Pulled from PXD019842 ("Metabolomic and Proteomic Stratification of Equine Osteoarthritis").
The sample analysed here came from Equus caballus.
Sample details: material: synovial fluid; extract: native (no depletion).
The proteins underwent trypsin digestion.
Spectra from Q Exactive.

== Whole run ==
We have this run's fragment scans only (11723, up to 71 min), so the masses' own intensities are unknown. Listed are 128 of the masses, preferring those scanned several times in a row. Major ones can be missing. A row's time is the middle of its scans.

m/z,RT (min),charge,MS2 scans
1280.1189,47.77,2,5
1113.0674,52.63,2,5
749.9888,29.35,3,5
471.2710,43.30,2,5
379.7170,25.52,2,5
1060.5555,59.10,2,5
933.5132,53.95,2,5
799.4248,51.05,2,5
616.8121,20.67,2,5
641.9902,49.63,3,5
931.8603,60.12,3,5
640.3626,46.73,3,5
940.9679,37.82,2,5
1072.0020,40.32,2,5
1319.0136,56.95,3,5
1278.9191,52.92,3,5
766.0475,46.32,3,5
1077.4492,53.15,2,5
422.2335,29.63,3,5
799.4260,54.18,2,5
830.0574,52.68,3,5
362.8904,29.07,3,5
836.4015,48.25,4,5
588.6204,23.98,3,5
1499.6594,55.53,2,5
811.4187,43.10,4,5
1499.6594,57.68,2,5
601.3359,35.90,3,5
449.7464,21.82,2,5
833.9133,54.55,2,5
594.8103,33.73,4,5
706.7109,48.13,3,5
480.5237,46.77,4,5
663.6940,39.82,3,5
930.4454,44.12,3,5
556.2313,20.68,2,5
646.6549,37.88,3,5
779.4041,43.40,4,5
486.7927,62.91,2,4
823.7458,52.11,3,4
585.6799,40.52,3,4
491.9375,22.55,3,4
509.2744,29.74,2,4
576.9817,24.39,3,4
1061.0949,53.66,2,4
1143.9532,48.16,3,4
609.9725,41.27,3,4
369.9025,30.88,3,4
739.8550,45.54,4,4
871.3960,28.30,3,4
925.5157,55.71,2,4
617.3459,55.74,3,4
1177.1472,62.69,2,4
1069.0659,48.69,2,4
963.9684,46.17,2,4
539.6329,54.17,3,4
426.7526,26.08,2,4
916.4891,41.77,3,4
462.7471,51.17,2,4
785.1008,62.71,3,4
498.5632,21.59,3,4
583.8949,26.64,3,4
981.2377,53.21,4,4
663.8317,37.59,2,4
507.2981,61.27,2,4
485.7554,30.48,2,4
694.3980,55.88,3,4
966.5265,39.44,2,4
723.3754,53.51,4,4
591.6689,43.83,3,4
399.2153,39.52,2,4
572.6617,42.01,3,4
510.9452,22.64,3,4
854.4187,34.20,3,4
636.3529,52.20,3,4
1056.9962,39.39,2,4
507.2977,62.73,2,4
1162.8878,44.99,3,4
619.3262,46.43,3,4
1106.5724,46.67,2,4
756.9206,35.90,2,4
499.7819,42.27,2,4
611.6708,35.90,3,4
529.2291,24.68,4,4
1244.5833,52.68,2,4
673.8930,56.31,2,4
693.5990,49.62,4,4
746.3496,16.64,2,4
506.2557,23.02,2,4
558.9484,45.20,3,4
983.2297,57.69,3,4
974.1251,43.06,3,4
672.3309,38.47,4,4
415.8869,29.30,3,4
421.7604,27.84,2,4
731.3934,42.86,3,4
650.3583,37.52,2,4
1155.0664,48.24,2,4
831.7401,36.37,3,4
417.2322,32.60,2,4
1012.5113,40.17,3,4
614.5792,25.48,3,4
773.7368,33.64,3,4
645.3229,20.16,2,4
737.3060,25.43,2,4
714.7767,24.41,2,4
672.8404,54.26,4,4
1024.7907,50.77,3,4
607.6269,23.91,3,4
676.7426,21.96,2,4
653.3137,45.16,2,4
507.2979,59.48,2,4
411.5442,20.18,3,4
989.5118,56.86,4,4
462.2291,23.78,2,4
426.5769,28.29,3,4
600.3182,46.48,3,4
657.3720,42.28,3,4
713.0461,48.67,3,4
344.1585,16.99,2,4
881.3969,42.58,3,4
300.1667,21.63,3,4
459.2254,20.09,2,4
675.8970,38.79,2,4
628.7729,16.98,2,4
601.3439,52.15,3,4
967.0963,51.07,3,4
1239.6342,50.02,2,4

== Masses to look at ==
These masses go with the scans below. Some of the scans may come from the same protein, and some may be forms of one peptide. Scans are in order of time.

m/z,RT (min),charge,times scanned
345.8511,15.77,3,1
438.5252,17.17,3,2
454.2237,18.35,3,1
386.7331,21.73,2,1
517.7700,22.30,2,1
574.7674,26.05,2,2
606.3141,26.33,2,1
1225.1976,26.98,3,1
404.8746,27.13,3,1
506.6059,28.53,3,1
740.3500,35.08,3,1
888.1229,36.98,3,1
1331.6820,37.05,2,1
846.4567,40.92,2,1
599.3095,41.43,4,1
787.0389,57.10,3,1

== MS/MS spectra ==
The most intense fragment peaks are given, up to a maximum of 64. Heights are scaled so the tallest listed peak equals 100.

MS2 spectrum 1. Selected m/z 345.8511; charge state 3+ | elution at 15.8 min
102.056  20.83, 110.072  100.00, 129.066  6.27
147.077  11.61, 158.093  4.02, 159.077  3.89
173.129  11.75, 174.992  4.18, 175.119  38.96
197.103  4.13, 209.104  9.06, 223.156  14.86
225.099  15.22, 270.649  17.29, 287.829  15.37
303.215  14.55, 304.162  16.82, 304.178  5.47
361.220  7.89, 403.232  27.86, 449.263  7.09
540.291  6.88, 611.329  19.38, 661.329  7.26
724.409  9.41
Proposed peptides:
1) SSHIAHVER [99%]
From: Gelsolin (GSN, Q28372)
Fragment matches:
* 175.119 = y1
* 304.162 = y2
* 403.232 = y3
* 540.291 = y4
* 270.649 = y4++
* 611.329 = y5
* 724.409 = y6
* 287.829 = y7+++
* 158.093 = y1-NH3
* 147.077 = a2
* 197.103 = int(SH-CO)
* 209.104 = int(AH)
* 225.099 = int(SH)
* 102.056 = imm(E)
* 110.072 = imm(H)

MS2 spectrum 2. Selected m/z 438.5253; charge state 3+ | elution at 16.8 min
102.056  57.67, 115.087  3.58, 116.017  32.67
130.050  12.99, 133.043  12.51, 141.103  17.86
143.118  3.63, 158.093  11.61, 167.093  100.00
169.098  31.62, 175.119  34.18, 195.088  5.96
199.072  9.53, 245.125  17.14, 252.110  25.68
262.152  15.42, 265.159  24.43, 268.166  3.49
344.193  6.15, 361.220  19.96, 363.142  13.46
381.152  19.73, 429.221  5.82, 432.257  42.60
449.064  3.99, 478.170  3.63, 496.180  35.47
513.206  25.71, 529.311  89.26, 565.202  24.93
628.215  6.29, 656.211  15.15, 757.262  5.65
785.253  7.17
Proposed peptides:
1) [+57.0215]-HGEDC[+57.0215]EPAVSR [80%]
2) H[+57.0215]GEDC[+57.0215]EPAVSR [10%]
From: Histidine-rich glycoprotein (hrg, A0A915VF08)
Fragment matches under the best match:
* 175.119 = y1
* 262.152 = y2
* 361.220 = y3
* 432.257 = y4
* 529.311 = y5
* 265.159 = y5++
* 195.088 = b1
* 252.110 = b2
* 381.152 = b3
* 496.180 = b4
* 656.211 = b5
* 785.253 = b6
* 158.093 = y1-NH3
* 245.125 = y2-NH3
* 344.193 = y3-NH3
* 363.142 = b3-H2O
* 478.170 = b4-H2O
* 167.093 = a1
* 628.215 = a5
* 757.262 = a6
* 141.103 = int(PA-CO)
* 169.098 = int(PA)
* 268.166 = int(PAV)
* 102.056 = imm(E)
* 133.043 = imm(C(cam))

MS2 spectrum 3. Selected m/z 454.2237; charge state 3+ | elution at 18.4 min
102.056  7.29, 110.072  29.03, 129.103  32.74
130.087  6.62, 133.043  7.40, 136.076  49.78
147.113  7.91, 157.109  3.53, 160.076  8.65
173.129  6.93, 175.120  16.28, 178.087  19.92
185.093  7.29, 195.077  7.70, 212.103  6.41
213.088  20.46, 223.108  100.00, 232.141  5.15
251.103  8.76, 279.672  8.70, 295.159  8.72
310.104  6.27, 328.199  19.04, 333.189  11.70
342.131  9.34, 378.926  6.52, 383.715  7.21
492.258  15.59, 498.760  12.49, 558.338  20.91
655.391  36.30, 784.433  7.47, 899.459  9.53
Proposed peptides:
1) SYNPDEPPKTGR [99%]
From: Fibrinogen gamma chain (FGG, F6W2Y1)
Fragment matches:
* 175.120 = y1
* 232.141 = y2
* 333.189 = y3
* 558.338 = y5
* 279.672 = y5++
* 655.391 = y6
* 328.199 = y6++
* 784.433 = y7
* 899.459 = y8
* 498.760 = y9++
* 251.103 = b2
* 157.109 = y1-H2O
* 383.715 = y7-H2O++
* 223.108 = a2
* 185.093 = int(PD-CO)
* 212.103 = int(NP)
* 213.088 = int(PD)
* 342.131 = int(PDE)
* 102.056 = imm(E)
* 136.076 = imm(Y)

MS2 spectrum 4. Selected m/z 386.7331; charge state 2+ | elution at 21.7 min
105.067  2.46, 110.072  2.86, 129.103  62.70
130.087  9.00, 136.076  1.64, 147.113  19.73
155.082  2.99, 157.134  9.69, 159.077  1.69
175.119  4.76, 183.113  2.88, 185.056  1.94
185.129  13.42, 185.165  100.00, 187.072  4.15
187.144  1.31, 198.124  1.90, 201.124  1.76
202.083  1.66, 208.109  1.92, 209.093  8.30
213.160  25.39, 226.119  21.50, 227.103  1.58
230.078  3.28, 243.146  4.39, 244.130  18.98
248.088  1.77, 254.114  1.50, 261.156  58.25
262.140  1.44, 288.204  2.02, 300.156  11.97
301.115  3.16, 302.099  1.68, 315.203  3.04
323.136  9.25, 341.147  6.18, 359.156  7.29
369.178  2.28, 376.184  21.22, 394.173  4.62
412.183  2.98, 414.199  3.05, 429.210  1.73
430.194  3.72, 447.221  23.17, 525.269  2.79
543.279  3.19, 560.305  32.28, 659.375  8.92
Proposed peptides:
1) IVLADNK [99%]
From: Joining chain of multimeric IgA and IgM (A0A9L0RV55)
Fragment matches:
* 147.113 = y1
* 261.156 = y2
* 376.184 = y3
* 447.221 = y4
* 560.305 = y5
* 659.375 = y6
* 213.160 = b2
* 129.103 = y1-H2O
* 130.087 = y1-NH3
* 243.146 = y2-H2O
* 244.130 = y2-NH3
* 359.156 = y3-NH3
* 429.210 = y4-H2O
* 430.194 = y4-NH3
* 543.279 = y5-NH3
* 185.165 = a2
* 157.134 = int(LA-CO)
* 159.077 = int(AD-CO)
* 185.129 = int(LA)
* 187.072 = int(AD)
* 202.083 = int(DN-CO)
* 230.078 = int(DN)
* 300.156 = int(LAD)
* 301.115 = int(ADN)
* 414.199 = int(LADN)

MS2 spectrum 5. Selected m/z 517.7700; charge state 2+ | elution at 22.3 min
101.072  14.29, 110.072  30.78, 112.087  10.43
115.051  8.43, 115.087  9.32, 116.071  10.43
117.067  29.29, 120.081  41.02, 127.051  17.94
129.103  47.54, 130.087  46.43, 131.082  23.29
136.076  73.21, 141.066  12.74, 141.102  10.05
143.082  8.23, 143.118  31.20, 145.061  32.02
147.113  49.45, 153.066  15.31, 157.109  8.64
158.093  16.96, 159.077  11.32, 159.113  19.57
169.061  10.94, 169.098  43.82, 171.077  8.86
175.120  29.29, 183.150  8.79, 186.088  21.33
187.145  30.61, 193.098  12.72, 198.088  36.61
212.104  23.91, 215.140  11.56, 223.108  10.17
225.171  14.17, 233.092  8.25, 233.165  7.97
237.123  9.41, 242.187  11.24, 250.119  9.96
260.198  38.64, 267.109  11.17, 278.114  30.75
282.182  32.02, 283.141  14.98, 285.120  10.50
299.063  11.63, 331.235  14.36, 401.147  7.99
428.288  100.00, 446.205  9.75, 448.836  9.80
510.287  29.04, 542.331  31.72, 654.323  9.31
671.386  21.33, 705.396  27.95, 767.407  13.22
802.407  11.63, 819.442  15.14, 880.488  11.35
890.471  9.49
Proposed peptides:
1) GSANYNPALK [99%]
From: Immunoglobulin heavy constant mu (IGHM, H9GZQ9)
Fragment matches:
* 147.113 = y1
* 260.198 = y2
* 331.235 = y3
* 428.288 = y4
* 542.331 = y5
* 705.396 = y6
* 819.442 = y7
* 890.471 = y8
* 145.061 = b2
* 129.103 = y1-H2O
* 130.087 = y1-NH3
* 242.187 = y2-H2O
* 802.407 = y7-NH3
* 127.051 = b2-H2O
* 198.088 = b3-H2O
* 117.067 = a2
* 282.182 = int(PAL)
* 283.141 = int(NPA)
* 446.205 = int(YNPA)
* 136.076 = imm(Y)

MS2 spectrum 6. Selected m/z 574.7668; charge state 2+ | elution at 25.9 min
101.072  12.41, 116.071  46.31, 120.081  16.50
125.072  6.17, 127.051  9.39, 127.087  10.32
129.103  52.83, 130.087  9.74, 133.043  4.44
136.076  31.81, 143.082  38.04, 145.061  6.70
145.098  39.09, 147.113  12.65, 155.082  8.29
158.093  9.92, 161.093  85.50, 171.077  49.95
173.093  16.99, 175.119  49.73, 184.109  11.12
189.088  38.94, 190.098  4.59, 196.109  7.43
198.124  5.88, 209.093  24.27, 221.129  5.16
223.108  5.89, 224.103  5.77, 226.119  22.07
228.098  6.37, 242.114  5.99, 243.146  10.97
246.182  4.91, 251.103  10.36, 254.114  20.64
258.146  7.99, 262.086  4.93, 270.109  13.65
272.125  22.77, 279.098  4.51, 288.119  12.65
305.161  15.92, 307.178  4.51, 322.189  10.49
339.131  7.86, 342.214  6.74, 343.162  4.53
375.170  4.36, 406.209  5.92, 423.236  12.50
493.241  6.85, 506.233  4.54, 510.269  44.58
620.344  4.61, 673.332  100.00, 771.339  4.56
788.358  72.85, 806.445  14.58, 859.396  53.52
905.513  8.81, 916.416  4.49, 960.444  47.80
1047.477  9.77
Proposed peptides:
1) TSTADYSTFR [99%]
From: Fibrinogen gamma chain (FGG, F6W2Y1)
Fragment matches:
* 175.119 = y1
* 322.189 = y2
* 423.236 = y3
* 510.269 = y4
* 673.332 = y5
* 788.358 = y6
* 859.396 = y7
* 960.444 = y8
* 1047.477 = y9
* 189.088 = b2
* 158.093 = y1-NH3
* 305.161 = y2-NH3
* 406.209 = y3-NH3
* 493.241 = y4-NH3
* 771.339 = y6-NH3
* 171.077 = b2-H2O
* 272.125 = b3-H2O
* 343.162 = b4-H2O
* 161.093 = a2
* 145.098 = int(TA-CO)
* 155.082 = int(TA-H2O)
* 173.093 = int(TA)
* 223.108 = int(YS-CO)
* 251.103 = int(YS)
* 270.109 = int(TAD-H2O)
* 279.098 = int(DY)
* 288.119 = int(TAD)
* 120.081 = imm(F)
* 136.076 = imm(Y)
Probably mixed in: NKVSVTC[+57.0215]LVK (2+), giving y1 147.113, b2 243.146, y2 246.182, b3 342.214, y5 620.344, y7 806.445, y8 905.513

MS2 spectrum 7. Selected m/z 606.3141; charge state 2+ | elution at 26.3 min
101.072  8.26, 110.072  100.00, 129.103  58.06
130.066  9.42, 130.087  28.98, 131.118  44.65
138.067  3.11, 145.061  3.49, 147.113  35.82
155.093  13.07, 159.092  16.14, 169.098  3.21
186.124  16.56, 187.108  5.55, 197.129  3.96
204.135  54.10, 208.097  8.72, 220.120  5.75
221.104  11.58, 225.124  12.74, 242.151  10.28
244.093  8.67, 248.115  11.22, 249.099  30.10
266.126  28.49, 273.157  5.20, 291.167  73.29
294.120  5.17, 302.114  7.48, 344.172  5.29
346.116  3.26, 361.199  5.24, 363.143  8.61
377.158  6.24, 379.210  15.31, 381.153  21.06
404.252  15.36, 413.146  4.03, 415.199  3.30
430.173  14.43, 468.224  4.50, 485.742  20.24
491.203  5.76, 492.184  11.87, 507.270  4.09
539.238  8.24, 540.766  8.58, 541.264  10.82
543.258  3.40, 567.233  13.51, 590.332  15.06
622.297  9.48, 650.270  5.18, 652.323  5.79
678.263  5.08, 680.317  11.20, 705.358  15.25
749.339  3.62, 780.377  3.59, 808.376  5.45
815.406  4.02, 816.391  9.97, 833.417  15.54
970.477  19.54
Proposed peptides:
1) IQHQDWLSGK [99%]
From: Immunoglobulin heavy constant mu (IGHM, H9GZQ9)
Fragment matches:
* 147.113 = y1
* 204.135 = y2
* 291.167 = y3
* 404.252 = y4
* 590.332 = y5
* 705.358 = y6
* 833.417 = y7
* 970.477 = y8
* 485.742 = y8++
* 242.151 = b2
* 379.210 = b3
* 507.270 = b4
* 622.297 = b5
* 808.376 = b6
* 129.103 = y1-H2O
* 130.087 = y1-NH3
* 186.124 = y2-H2O
* 187.108 = y2-NH3
* 273.157 = y3-H2O
* 815.406 = y7-H2O
* 816.391 = y7-NH3
* 540.766 = y9-H2O++
* 541.264 = y9-NH3++
* 225.124 = b2-NH3
* 361.199 = b3-H2O
* 780.377 = a6
* 145.061 = int(SG)
* 244.093 = int(QD)
* 266.126 = int(QH)
* 302.114 = int(DW)
* 381.153 = int(HQD)
* 415.199 = int(DWL)
* 430.173 = int(QDW)
* 543.258 = int(QDWL)
* 567.233 = int(HQDW)
* 101.072 = imm(Q)
* 110.072 = imm(H)
* 159.092 = imm(W)

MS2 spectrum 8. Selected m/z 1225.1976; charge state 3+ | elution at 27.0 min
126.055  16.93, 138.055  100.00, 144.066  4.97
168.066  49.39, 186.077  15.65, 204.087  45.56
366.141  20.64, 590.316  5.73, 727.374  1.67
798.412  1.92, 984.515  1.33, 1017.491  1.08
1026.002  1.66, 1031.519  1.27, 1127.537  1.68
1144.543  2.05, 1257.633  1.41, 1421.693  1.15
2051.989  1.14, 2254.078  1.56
Proposed peptides:
1) SSLN[+1622.5816]QTYIC[+57.0215]SVAHPASSTK [90%]
From: Immunoglobulin heavy constant mu (IGHM, H9GZQ9)
Fragment matches:
* 590.316 = y6
* 727.374 = y7
* 798.412 = y8
* 984.515 = y10
* 1144.543 = y11
* 1257.633 = y12
* 138.055 = HexNAc fragment
* 144.066 = HexNAc fragment
* 168.066 = HexNAc-2H2O
* 186.077 = HexNAc-H2O
* 204.087 = HexNAc
* 366.141 = HexHexNAc
* 1026.002 = Y0++
* 2254.078 = Y1

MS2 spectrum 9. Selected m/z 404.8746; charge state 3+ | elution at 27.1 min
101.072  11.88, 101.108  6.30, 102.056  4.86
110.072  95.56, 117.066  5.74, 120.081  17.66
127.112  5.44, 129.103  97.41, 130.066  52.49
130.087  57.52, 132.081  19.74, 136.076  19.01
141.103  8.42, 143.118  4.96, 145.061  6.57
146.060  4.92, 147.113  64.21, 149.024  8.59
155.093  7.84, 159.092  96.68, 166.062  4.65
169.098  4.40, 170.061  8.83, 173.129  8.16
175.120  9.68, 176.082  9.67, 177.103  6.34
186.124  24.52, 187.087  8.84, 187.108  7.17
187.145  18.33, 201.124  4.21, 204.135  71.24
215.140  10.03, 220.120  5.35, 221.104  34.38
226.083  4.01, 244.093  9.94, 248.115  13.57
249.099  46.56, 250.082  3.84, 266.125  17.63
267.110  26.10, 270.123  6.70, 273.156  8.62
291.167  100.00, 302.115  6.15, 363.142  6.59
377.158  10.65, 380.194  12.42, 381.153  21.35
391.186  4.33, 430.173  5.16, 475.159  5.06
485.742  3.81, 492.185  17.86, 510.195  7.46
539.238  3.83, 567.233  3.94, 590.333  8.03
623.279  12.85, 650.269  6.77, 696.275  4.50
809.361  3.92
Relative to scan 7, this peptide measures about 0.99 Da heavier. The peaks in common include that scan's y1, y2, y3, y5 and y8++. Moved by the same mass: scan 7's b3 to 380.194, b5 to 623.279, b6 to 809.361.
Proposed peptides:
1) IQ[+0.9840]HQDWLSGK [98%]
From: Immunoglobulin heavy constant mu (IGHM, H9GZQ9)
Fragment matches:
* 147.113 = y1
* 204.135 = y2
* 291.167 = y3
* 590.333 = y5
* 485.742 = y8++
* 380.194 = b3
* 623.279 = b5
* 809.361 = b6
* 129.103 = y1-H2O
* 130.087 = y1-NH3
* 186.124 = y2-H2O
* 187.108 = y2-NH3
* 273.156 = y3-H2O
* 215.140 = a2
* 117.066 = int(SG-CO)
* 145.061 = int(SG)
* 173.129 = int(LS-CO)
* 201.124 = int(LS)
* 244.093 = int(QD)
* 266.125 = int(HQ)
* 267.110 = int(Q[+0.9840]H)
* 302.115 = int(DW)
* 381.153 = int(HQD)
* 430.173 = int(QDW)
* 510.195 = int(Q[+0.9840]HQD)
* 567.233 = int(HQDW)
* 101.072 = imm(Q)
* 101.108 = imm(K)
* 110.072 = imm(H)
* 159.092 = imm(W)

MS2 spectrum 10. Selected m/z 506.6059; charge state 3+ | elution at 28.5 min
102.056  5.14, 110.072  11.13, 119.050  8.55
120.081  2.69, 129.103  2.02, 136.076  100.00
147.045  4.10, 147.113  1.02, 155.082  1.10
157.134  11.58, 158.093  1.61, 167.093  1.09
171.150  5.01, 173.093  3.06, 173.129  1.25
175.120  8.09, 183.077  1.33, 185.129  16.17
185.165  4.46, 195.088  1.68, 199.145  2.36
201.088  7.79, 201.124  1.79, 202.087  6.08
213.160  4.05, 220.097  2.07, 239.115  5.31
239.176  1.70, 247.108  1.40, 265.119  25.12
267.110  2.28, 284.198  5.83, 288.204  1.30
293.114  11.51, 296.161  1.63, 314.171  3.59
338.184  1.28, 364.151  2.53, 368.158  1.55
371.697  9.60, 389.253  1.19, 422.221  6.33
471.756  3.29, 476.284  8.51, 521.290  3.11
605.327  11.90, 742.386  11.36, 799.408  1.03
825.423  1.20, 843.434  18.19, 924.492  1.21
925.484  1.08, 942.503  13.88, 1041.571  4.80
Proposed peptides:
1) YEALVVTHESTIR [99%]
From: Fibrinogen gamma chain (FGG, F6W2Y1)
Fragment matches:
* 175.120 = y1
* 288.204 = y2
* 389.253 = y3
* 476.284 = y4
* 605.327 = y5
* 742.386 = y6
* 371.697 = y6++
* 843.434 = y7
* 422.221 = y7++
* 942.503 = y8
* 471.756 = y8++
* 1041.571 = y9
* 521.290 = y9++
* 293.114 = b2
* 364.151 = b3
* 158.093 = y1-NH3
* 825.423 = y7-H2O
* 924.492 = y8-H2O
* 925.484 = y8-NH3
* 265.119 = a2
* 157.134 = int(AL-CO)
* 171.150 = int(VV-CO)
* 173.093 = int(EA-CO)
* 173.129 = int(VT-CO)
* 183.077 = int(EA-H2O)
* 185.129 = int(AL)
* 185.165 = int(LV-CO)
* 199.145 = int(VV)
* 201.088 = int(EA)
* 201.124 = int(VT)
* 213.160 = int(LV)
* 239.115 = int(TH)
* 267.110 = int(HE)
* 284.198 = int(ALV)
* 296.161 = int(EAL-H2O)
* 314.171 = int(EAL)
* 338.184 = int(VTH)
* 368.158 = int(THE)
* 102.056 = imm(E)
* 110.072 = imm(H)
* 136.076 = imm(Y)

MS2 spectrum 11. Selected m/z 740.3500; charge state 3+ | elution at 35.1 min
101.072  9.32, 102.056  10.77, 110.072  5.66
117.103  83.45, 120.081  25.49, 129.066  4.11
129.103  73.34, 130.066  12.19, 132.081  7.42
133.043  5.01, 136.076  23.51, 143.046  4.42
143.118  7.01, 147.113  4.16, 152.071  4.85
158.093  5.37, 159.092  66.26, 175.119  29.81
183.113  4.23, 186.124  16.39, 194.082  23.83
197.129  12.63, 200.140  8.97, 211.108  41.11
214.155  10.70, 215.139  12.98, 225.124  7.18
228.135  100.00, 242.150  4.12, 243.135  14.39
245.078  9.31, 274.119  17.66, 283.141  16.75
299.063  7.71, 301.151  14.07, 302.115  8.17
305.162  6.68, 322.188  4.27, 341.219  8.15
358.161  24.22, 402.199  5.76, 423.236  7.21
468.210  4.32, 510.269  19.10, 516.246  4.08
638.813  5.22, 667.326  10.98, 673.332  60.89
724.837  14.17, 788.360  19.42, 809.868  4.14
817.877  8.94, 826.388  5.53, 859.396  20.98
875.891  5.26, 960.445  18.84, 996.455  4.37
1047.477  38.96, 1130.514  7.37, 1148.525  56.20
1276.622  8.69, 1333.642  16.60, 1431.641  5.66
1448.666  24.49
Compared with scan 6, this peptide measures about 1070.51 Da heavier. Recurring here: scan 6's y2, y3, y4, y5, y6, y7, y8 and y9.
Proposed peptides:
1) VQLEDWN[+0.9840]GKTSTADYSTFR [99%]
From: Fibrinogen gamma chain (FGG, F6W2Y1)
Fragment matches:
* 175.119 = y1
* 322.188 = y2
* 423.236 = y3
* 510.269 = y4
* 673.332 = y5
* 788.360 = y6
* 859.396 = y7
* 960.445 = y8
* 1047.477 = y9
* 1148.525 = y10
* 1276.622 = y11
* 638.813 = y11++
* 1333.642 = y12
* 667.326 = y12++
* 1448.666 = y13
* 724.837 = y13++
* 817.877 = y14++
* 996.455 = y17++
* 228.135 = b2
* 341.219 = b3
* 158.093 = y1-NH3
* 305.162 = y2-NH3
* 1130.514 = y10-H2O
* 1431.641 = y13-NH3
* 211.108 = b2-NH3
* 200.140 = a2
* 186.124 = int(GK)
* 214.155 = int(QL-CO)
* 215.139 = int(LE-CO)
* 225.124 = int(LE-H2O)
* 242.150 = int(QL)
* 243.135 = int(LE)
* 245.078 = int(ED)
* 274.119 = int(DW-CO)
* 301.151 = int(N[+0.9840]GK)
* 302.115 = int(DW)
* 358.161 = int(LED)
* 402.199 = int(N[+0.9840]GKT)
* 101.072 = imm(Q)
* 102.056 = imm(E)
* 120.081 = imm(F)
* 136.076 = imm(Y)
* 159.092 = imm(W)

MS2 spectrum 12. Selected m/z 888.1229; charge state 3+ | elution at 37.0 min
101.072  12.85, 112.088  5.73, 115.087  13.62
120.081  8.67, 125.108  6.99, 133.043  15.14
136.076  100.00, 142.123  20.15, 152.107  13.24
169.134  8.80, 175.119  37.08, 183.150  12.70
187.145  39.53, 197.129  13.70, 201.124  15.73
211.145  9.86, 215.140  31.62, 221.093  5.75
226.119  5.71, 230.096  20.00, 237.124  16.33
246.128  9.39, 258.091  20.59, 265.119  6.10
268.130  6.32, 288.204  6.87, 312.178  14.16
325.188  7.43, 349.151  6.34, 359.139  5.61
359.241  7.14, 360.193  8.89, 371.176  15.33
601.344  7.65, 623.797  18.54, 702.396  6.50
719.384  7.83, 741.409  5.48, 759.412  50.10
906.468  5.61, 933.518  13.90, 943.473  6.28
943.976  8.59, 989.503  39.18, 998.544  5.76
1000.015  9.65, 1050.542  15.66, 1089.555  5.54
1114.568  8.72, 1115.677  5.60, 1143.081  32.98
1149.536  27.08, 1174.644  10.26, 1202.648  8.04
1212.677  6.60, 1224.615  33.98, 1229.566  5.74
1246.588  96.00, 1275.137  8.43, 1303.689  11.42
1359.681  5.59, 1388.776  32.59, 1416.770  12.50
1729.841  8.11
Proposed peptides:
1) LTYGQTLRPIC[+57.0215]LPC[+57.0215]TEGTNQALR [99%]
From: Complement factor B (CFB, A0A3Q2IDD2)
Fragment matches:
* 175.119 = y1
* 288.204 = y2
* 359.241 = y3
* 601.344 = y5
* 702.396 = y6
* 759.412 = y7
* 989.503 = y9
* 1149.536 = y10
* 1246.588 = y11
* 623.797 = y11++
* 1359.681 = y12
* 1729.841 = y15
* 943.473 = y16++
* 1000.015 = y17++
* 1050.542 = y18++
* 1114.568 = y19++
* 1143.081 = y20++
* 1224.615 = y21++
* 1275.137 = y22++
* 215.140 = b2
* 933.518 = b8
* 1303.689 = b11
* 1416.770 = b12
* 741.409 = y7-H2O
* 1229.566 = y11-NH3
* 197.129 = b2-H2O
* 360.193 = b3-H2O
* 187.145 = a2
* 1388.776 = a12
* 183.150 = int(PI-CO)
* 211.145 = int(PI)
* 221.093 = int(YG)
* 230.096 = int(PC[+57.0215]-CO)
* 237.124 = int(TY-CO)
* 258.091 = int(PC[+57.0215])
* 265.119 = int(TY)
* 349.151 = int(YGQ)
* 359.139 = int(PC[+57.0215]T)
* 371.176 = int(PIC[+57.0215])
* 101.072 = imm(Q)
* 112.088 = imm(R-NH3)
* 133.043 = imm(C(cam))
* 136.076 = imm(Y)
* 943.976 = y16++ isotope

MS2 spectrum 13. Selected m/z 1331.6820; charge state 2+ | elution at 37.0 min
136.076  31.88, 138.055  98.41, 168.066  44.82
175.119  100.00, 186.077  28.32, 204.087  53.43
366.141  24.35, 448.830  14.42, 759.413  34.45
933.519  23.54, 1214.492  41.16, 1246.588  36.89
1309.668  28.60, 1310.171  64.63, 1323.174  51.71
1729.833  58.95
Same neutral mass as scan 12, in a different charge state and at about the same time. Recurring here: scan 12's b8, y1, y7, y11 and y15.
Proposed peptides:
1) LTYGQTLRPIC[+57.0215]LPC[+57.0215]TEGTNQALR [60%]
From: Complement factor B (CFB, A0A3Q2IDD2), if the peptide is right
Fragment matches:
* 175.119 = y1
* 759.413 = y7
* 1246.588 = y11
* 1729.833 = y15
* 933.519 = b8
* 1323.174 = precursor-NH3++
* 136.076 = imm(Y)

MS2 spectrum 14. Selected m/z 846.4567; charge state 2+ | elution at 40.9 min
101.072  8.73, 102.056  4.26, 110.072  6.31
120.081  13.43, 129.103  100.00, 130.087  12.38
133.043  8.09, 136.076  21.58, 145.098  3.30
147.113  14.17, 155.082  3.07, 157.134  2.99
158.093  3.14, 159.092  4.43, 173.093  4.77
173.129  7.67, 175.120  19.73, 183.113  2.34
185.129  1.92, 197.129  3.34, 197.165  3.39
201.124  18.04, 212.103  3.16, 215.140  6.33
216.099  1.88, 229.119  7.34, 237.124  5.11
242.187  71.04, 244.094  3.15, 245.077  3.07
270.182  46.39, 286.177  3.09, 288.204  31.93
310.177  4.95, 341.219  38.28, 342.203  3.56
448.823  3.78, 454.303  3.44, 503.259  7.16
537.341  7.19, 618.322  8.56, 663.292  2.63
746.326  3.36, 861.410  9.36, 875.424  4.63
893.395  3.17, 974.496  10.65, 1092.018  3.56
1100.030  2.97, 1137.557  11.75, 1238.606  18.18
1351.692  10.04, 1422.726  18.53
Proposed peptides:
1) [+57.0215]-VLAITYLNESQDLR [65%]
From: Histidine-rich glycoprotein (hrg, A0A915VF08), if the peptide is right
Fragment matches:
* 175.120 = y1
* 288.204 = y2
* 618.322 = y5
* 861.410 = y7
* 974.496 = y8
* 1137.557 = y9
* 1238.606 = y10
* 1351.692 = y11
* 1422.726 = y12
* 270.182 = b2
* 341.219 = b3
* 454.303 = b4
* 158.093 = y1-NH3
* 537.341 = b5-H2O
* 129.103 = a1
* 242.187 = a2
* 157.134 = int(LA-CO)
* 185.129 = int(LA)
* 197.129 = int(IT-H2O)
* 201.124 = int(DL-CO)
* 215.140 = int(IT)
* 216.099 = int(SQ)
* 229.119 = int(DL)
* 244.094 = int(NE)
* 286.177 = int(AIT)
* 101.072 = imm(Q)
* 102.056 = imm(E)
* 136.076 = imm(Y)

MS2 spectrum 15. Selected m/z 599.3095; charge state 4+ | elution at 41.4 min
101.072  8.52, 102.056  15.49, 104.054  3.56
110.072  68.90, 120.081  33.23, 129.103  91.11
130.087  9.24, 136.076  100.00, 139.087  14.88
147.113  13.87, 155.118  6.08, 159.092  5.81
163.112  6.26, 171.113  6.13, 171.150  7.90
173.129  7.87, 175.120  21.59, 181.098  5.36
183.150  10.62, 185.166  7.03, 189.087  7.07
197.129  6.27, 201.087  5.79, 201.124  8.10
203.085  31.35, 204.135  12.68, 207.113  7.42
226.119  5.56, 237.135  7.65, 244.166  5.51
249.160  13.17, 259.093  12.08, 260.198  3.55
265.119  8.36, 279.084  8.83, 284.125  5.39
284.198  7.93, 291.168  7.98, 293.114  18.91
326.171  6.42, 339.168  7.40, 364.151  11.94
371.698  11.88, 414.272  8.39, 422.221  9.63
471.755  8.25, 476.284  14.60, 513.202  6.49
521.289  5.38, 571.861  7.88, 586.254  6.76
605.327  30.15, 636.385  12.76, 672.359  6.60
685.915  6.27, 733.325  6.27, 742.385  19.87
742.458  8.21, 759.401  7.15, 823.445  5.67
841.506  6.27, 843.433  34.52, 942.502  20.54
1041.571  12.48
Relative to scan 10, this peptide measures about 876.41 Da heavier. The peaks in common include scan 10's y6, y6++, y7, y7++, y8, y8++, y9 and y9++.
Proposed peptides:
1) MM[+15.9949]EEIVKYEALVVTHESTIR [60%]
2) M[+15.9949]MEEIVKYEALVVTHESTIR [40%]
From: Fibrinogen gamma chain (FGG, F6W2Y1)
Fragment matches under the best match:
* 175.120 = y1
* 476.284 = y4
* 605.327 = y5
* 742.385 = y6
* 371.698 = y6++
* 843.433 = y7
* 422.221 = y7++
* 942.502 = y8
* 471.755 = y8++
* 1041.571 = y9
* 521.289 = y9++
* 759.401 = y13++
* 823.445 = y14++
* 279.084 = b2
* 586.254 = b5-CH4SO
* 173.129 = int(VT-CO)
* 189.087 = int(ST)
* 201.087 = int(EA)
* 201.124 = int(VT)
* 259.093 = int(EE)
* 265.119 = int(YE-CO)
* 284.198 = int(ALV)
* 293.114 = int(YE)
* 364.151 = int(YEA)
* 102.056 = imm(E)
* 104.054 = imm(M)
* 110.072 = imm(H)
* 136.076 = imm(Y)

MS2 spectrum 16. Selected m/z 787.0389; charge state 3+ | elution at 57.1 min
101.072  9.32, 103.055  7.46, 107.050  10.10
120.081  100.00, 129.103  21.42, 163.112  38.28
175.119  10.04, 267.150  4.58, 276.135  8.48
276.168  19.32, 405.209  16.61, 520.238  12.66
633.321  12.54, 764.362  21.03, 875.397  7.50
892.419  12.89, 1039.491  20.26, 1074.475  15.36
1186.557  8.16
Proposed peptides:
1) VKDMENLEDVFFQMLDETR [98%]
From: Complement factor B (CFB, A0A3Q2IDD2)
Fragment matches:
* 175.119 = y1
* 276.168 = y2
* 405.209 = y3
* 520.238 = y4
* 633.321 = y5
* 764.362 = y6
* 892.419 = y7
* 1039.491 = y8
* 1186.557 = y9
* 1074.475 = b9
* 875.397 = y7-NH3
* 276.135 = int(FQ)
* 101.072 = imm(Q)
* 120.081 = imm(F)

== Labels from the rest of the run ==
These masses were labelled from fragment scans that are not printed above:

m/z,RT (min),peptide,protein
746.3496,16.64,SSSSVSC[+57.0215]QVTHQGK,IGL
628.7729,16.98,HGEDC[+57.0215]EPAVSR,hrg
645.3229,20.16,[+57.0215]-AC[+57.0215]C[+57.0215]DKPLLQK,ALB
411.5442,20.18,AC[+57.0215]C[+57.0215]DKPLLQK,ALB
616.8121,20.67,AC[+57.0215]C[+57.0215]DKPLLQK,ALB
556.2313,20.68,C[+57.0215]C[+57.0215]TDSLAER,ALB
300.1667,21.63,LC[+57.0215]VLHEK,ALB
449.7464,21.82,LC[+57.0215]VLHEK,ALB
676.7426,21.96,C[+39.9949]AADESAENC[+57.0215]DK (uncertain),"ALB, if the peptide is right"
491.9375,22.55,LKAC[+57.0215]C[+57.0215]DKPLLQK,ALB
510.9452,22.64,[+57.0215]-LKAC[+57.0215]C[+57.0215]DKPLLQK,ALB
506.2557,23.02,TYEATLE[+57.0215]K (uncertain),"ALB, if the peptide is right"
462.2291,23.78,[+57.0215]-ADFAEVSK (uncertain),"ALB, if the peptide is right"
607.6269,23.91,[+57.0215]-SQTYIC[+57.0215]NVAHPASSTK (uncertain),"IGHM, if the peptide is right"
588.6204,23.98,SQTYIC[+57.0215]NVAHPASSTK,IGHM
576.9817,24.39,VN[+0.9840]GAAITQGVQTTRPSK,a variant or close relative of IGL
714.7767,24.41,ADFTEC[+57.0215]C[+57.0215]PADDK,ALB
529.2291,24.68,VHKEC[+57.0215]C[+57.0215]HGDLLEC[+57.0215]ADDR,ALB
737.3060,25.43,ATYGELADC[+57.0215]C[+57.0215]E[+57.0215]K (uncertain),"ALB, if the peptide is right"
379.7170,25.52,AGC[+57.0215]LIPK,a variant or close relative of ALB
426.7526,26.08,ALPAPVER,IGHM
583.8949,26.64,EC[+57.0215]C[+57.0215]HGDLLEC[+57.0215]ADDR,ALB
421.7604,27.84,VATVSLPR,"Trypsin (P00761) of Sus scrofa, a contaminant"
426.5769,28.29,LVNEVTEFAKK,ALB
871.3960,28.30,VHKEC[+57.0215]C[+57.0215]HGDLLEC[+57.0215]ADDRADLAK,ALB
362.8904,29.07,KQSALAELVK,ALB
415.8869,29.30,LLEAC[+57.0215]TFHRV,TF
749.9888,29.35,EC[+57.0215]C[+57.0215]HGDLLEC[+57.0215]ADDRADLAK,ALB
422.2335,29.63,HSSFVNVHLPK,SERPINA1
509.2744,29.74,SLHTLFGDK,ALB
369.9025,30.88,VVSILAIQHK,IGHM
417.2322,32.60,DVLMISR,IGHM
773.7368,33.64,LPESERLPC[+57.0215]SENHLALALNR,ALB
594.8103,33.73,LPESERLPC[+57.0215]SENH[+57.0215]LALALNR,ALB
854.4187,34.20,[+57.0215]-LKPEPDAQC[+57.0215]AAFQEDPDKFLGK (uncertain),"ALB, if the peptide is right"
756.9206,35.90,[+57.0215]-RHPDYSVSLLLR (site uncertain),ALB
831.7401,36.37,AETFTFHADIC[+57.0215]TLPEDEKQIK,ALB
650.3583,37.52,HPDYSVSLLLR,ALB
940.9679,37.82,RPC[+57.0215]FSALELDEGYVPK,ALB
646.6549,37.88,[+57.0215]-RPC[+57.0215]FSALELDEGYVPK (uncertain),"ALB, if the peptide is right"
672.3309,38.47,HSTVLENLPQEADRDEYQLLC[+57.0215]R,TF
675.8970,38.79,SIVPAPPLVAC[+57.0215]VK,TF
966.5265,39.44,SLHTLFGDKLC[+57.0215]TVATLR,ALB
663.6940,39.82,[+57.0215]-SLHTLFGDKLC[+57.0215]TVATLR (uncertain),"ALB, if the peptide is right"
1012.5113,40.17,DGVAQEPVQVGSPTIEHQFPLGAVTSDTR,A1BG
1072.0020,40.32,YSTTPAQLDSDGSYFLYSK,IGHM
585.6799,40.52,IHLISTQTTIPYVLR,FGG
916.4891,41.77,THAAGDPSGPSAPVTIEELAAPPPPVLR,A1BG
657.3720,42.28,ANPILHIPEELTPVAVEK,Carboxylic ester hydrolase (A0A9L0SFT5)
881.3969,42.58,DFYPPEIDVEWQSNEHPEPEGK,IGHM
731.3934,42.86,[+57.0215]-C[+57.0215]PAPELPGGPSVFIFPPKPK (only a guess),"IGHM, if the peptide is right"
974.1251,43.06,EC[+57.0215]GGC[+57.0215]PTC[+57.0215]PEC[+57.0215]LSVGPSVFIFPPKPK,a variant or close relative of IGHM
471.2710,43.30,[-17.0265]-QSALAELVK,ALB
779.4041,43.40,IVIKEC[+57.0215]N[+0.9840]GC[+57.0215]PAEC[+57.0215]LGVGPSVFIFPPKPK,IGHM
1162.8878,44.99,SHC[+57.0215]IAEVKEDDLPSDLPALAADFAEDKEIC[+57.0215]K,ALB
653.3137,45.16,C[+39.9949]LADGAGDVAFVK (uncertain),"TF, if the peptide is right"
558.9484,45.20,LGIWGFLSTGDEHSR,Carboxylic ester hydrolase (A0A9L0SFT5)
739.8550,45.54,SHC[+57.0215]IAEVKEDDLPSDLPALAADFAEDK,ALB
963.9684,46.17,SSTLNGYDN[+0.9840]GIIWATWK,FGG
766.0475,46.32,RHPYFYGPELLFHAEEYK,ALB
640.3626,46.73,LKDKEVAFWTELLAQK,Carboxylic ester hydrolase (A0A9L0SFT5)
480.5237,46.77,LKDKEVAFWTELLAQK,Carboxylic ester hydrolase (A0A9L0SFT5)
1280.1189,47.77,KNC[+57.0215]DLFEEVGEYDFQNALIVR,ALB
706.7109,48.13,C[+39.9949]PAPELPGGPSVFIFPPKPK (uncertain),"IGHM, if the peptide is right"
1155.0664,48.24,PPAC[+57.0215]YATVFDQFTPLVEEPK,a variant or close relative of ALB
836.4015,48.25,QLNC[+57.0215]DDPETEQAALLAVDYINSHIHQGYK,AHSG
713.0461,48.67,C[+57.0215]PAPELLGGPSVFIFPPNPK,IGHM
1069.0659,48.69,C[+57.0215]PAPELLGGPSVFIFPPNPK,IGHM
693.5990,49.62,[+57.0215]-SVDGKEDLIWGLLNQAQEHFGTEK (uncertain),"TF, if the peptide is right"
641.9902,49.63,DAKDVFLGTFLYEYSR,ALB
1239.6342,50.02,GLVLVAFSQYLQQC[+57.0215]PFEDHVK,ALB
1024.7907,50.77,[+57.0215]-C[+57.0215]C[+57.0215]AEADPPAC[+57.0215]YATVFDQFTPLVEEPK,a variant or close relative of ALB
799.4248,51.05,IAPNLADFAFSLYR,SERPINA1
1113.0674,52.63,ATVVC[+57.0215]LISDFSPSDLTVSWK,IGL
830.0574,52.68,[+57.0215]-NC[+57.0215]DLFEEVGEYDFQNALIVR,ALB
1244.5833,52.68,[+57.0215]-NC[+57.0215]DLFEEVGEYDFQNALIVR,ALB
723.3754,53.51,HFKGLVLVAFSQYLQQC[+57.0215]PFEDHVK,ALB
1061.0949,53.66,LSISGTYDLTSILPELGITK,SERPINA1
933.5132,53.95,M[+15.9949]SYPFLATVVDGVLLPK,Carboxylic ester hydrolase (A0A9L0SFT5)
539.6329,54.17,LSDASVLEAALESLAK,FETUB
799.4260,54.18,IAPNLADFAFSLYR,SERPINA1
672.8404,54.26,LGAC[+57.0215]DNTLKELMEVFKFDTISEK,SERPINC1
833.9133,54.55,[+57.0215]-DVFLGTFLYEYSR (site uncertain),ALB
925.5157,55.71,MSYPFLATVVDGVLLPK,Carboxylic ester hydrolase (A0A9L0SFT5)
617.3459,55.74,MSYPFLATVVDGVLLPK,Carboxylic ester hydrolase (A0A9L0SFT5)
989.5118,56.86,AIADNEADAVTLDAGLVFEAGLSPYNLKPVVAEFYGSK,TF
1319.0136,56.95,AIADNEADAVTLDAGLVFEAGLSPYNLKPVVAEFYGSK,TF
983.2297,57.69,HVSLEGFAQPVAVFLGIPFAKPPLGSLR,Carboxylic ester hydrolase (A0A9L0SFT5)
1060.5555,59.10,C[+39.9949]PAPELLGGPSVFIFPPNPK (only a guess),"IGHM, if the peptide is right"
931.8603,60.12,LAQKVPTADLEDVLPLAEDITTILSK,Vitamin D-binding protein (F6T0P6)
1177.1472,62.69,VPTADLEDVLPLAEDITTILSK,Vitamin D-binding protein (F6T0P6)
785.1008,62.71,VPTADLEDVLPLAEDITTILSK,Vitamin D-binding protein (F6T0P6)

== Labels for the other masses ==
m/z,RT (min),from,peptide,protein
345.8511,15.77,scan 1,SSHIAHVER,GSN
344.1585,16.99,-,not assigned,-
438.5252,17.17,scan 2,[+57.0215]-HGEDC[+57.0215]EPAVSR (site uncertain),hrg
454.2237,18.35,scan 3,SYNPDEPPKTGR,FGG
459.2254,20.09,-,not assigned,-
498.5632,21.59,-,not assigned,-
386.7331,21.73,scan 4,IVLADNK,Joining chain of multimeric IgA and IgM (A0A9L0RV55)
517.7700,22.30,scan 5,GSANYNPALK,IGHM
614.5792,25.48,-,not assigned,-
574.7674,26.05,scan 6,TSTADYSTFR,FGG
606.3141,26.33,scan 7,IQHQDWLSGK,IGHM
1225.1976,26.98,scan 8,SSLN[+1622.5816]QTYIC[+57.0215]SVAHPASSTK,IGHM
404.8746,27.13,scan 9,IQ[+0.9840]HQDWLSGK,IGHM
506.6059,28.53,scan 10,YEALVVTHESTIR,FGG
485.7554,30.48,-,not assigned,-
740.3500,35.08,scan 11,VQLEDWN[+0.9840]GKTSTADYSTFR,FGG
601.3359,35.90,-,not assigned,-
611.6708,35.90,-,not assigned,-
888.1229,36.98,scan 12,LTYGQTLRPIC[+57.0215]LPC[+57.0215]TEGTNQALR,CFB
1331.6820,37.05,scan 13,LTYGQTLRPIC[+57.0215]LPC[+57.0215]TEGTNQALR (uncertain),"CFB, if the peptide is right"
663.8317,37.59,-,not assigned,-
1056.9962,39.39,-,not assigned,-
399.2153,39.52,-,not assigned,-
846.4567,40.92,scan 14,[+57.0215]-VLAITYLNESQDLR (uncertain),"hrg, if the peptide is right"
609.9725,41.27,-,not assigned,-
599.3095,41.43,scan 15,MM[+15.9949]EEIVKYEALVVTHESTIR (site uncertain),FGG
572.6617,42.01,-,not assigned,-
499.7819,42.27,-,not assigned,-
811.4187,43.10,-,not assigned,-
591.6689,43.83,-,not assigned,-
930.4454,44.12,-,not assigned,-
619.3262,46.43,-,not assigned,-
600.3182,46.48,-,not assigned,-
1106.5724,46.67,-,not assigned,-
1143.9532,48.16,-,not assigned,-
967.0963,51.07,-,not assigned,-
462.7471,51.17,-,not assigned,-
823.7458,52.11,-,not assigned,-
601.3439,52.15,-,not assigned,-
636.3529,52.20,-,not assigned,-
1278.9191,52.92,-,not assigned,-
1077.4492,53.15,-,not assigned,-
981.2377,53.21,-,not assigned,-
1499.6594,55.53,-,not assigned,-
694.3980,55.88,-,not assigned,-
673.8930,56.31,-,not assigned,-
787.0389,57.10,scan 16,VKDMENLEDVFFQMLDETR,CFB
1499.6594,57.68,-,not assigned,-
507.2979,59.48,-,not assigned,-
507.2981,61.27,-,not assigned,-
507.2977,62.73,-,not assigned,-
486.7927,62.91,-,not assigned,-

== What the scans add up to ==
- Scans 3, 6, 10, 11 and 15: 5 peptides of Fibrinogen gamma chain (FGG, F6W2Y1). These scans cover residues 93-104, 115-134 and 281-299 of its 444 residues.
- Scans 5, 7, 8 and 9: 3 peptides of Immunoglobulin heavy constant mu (IGHM, H9GZQ9). These scans cover residues 74-83, 203-221 and 315-324 of its 525 residues.
- Scans 12 and 16: 2 peptides of Complement factor B (CFB, A0A3Q2IDD2). These scans cover residues 455-473 and 586-608 of its 768 residues. Scan 13 may belong here too.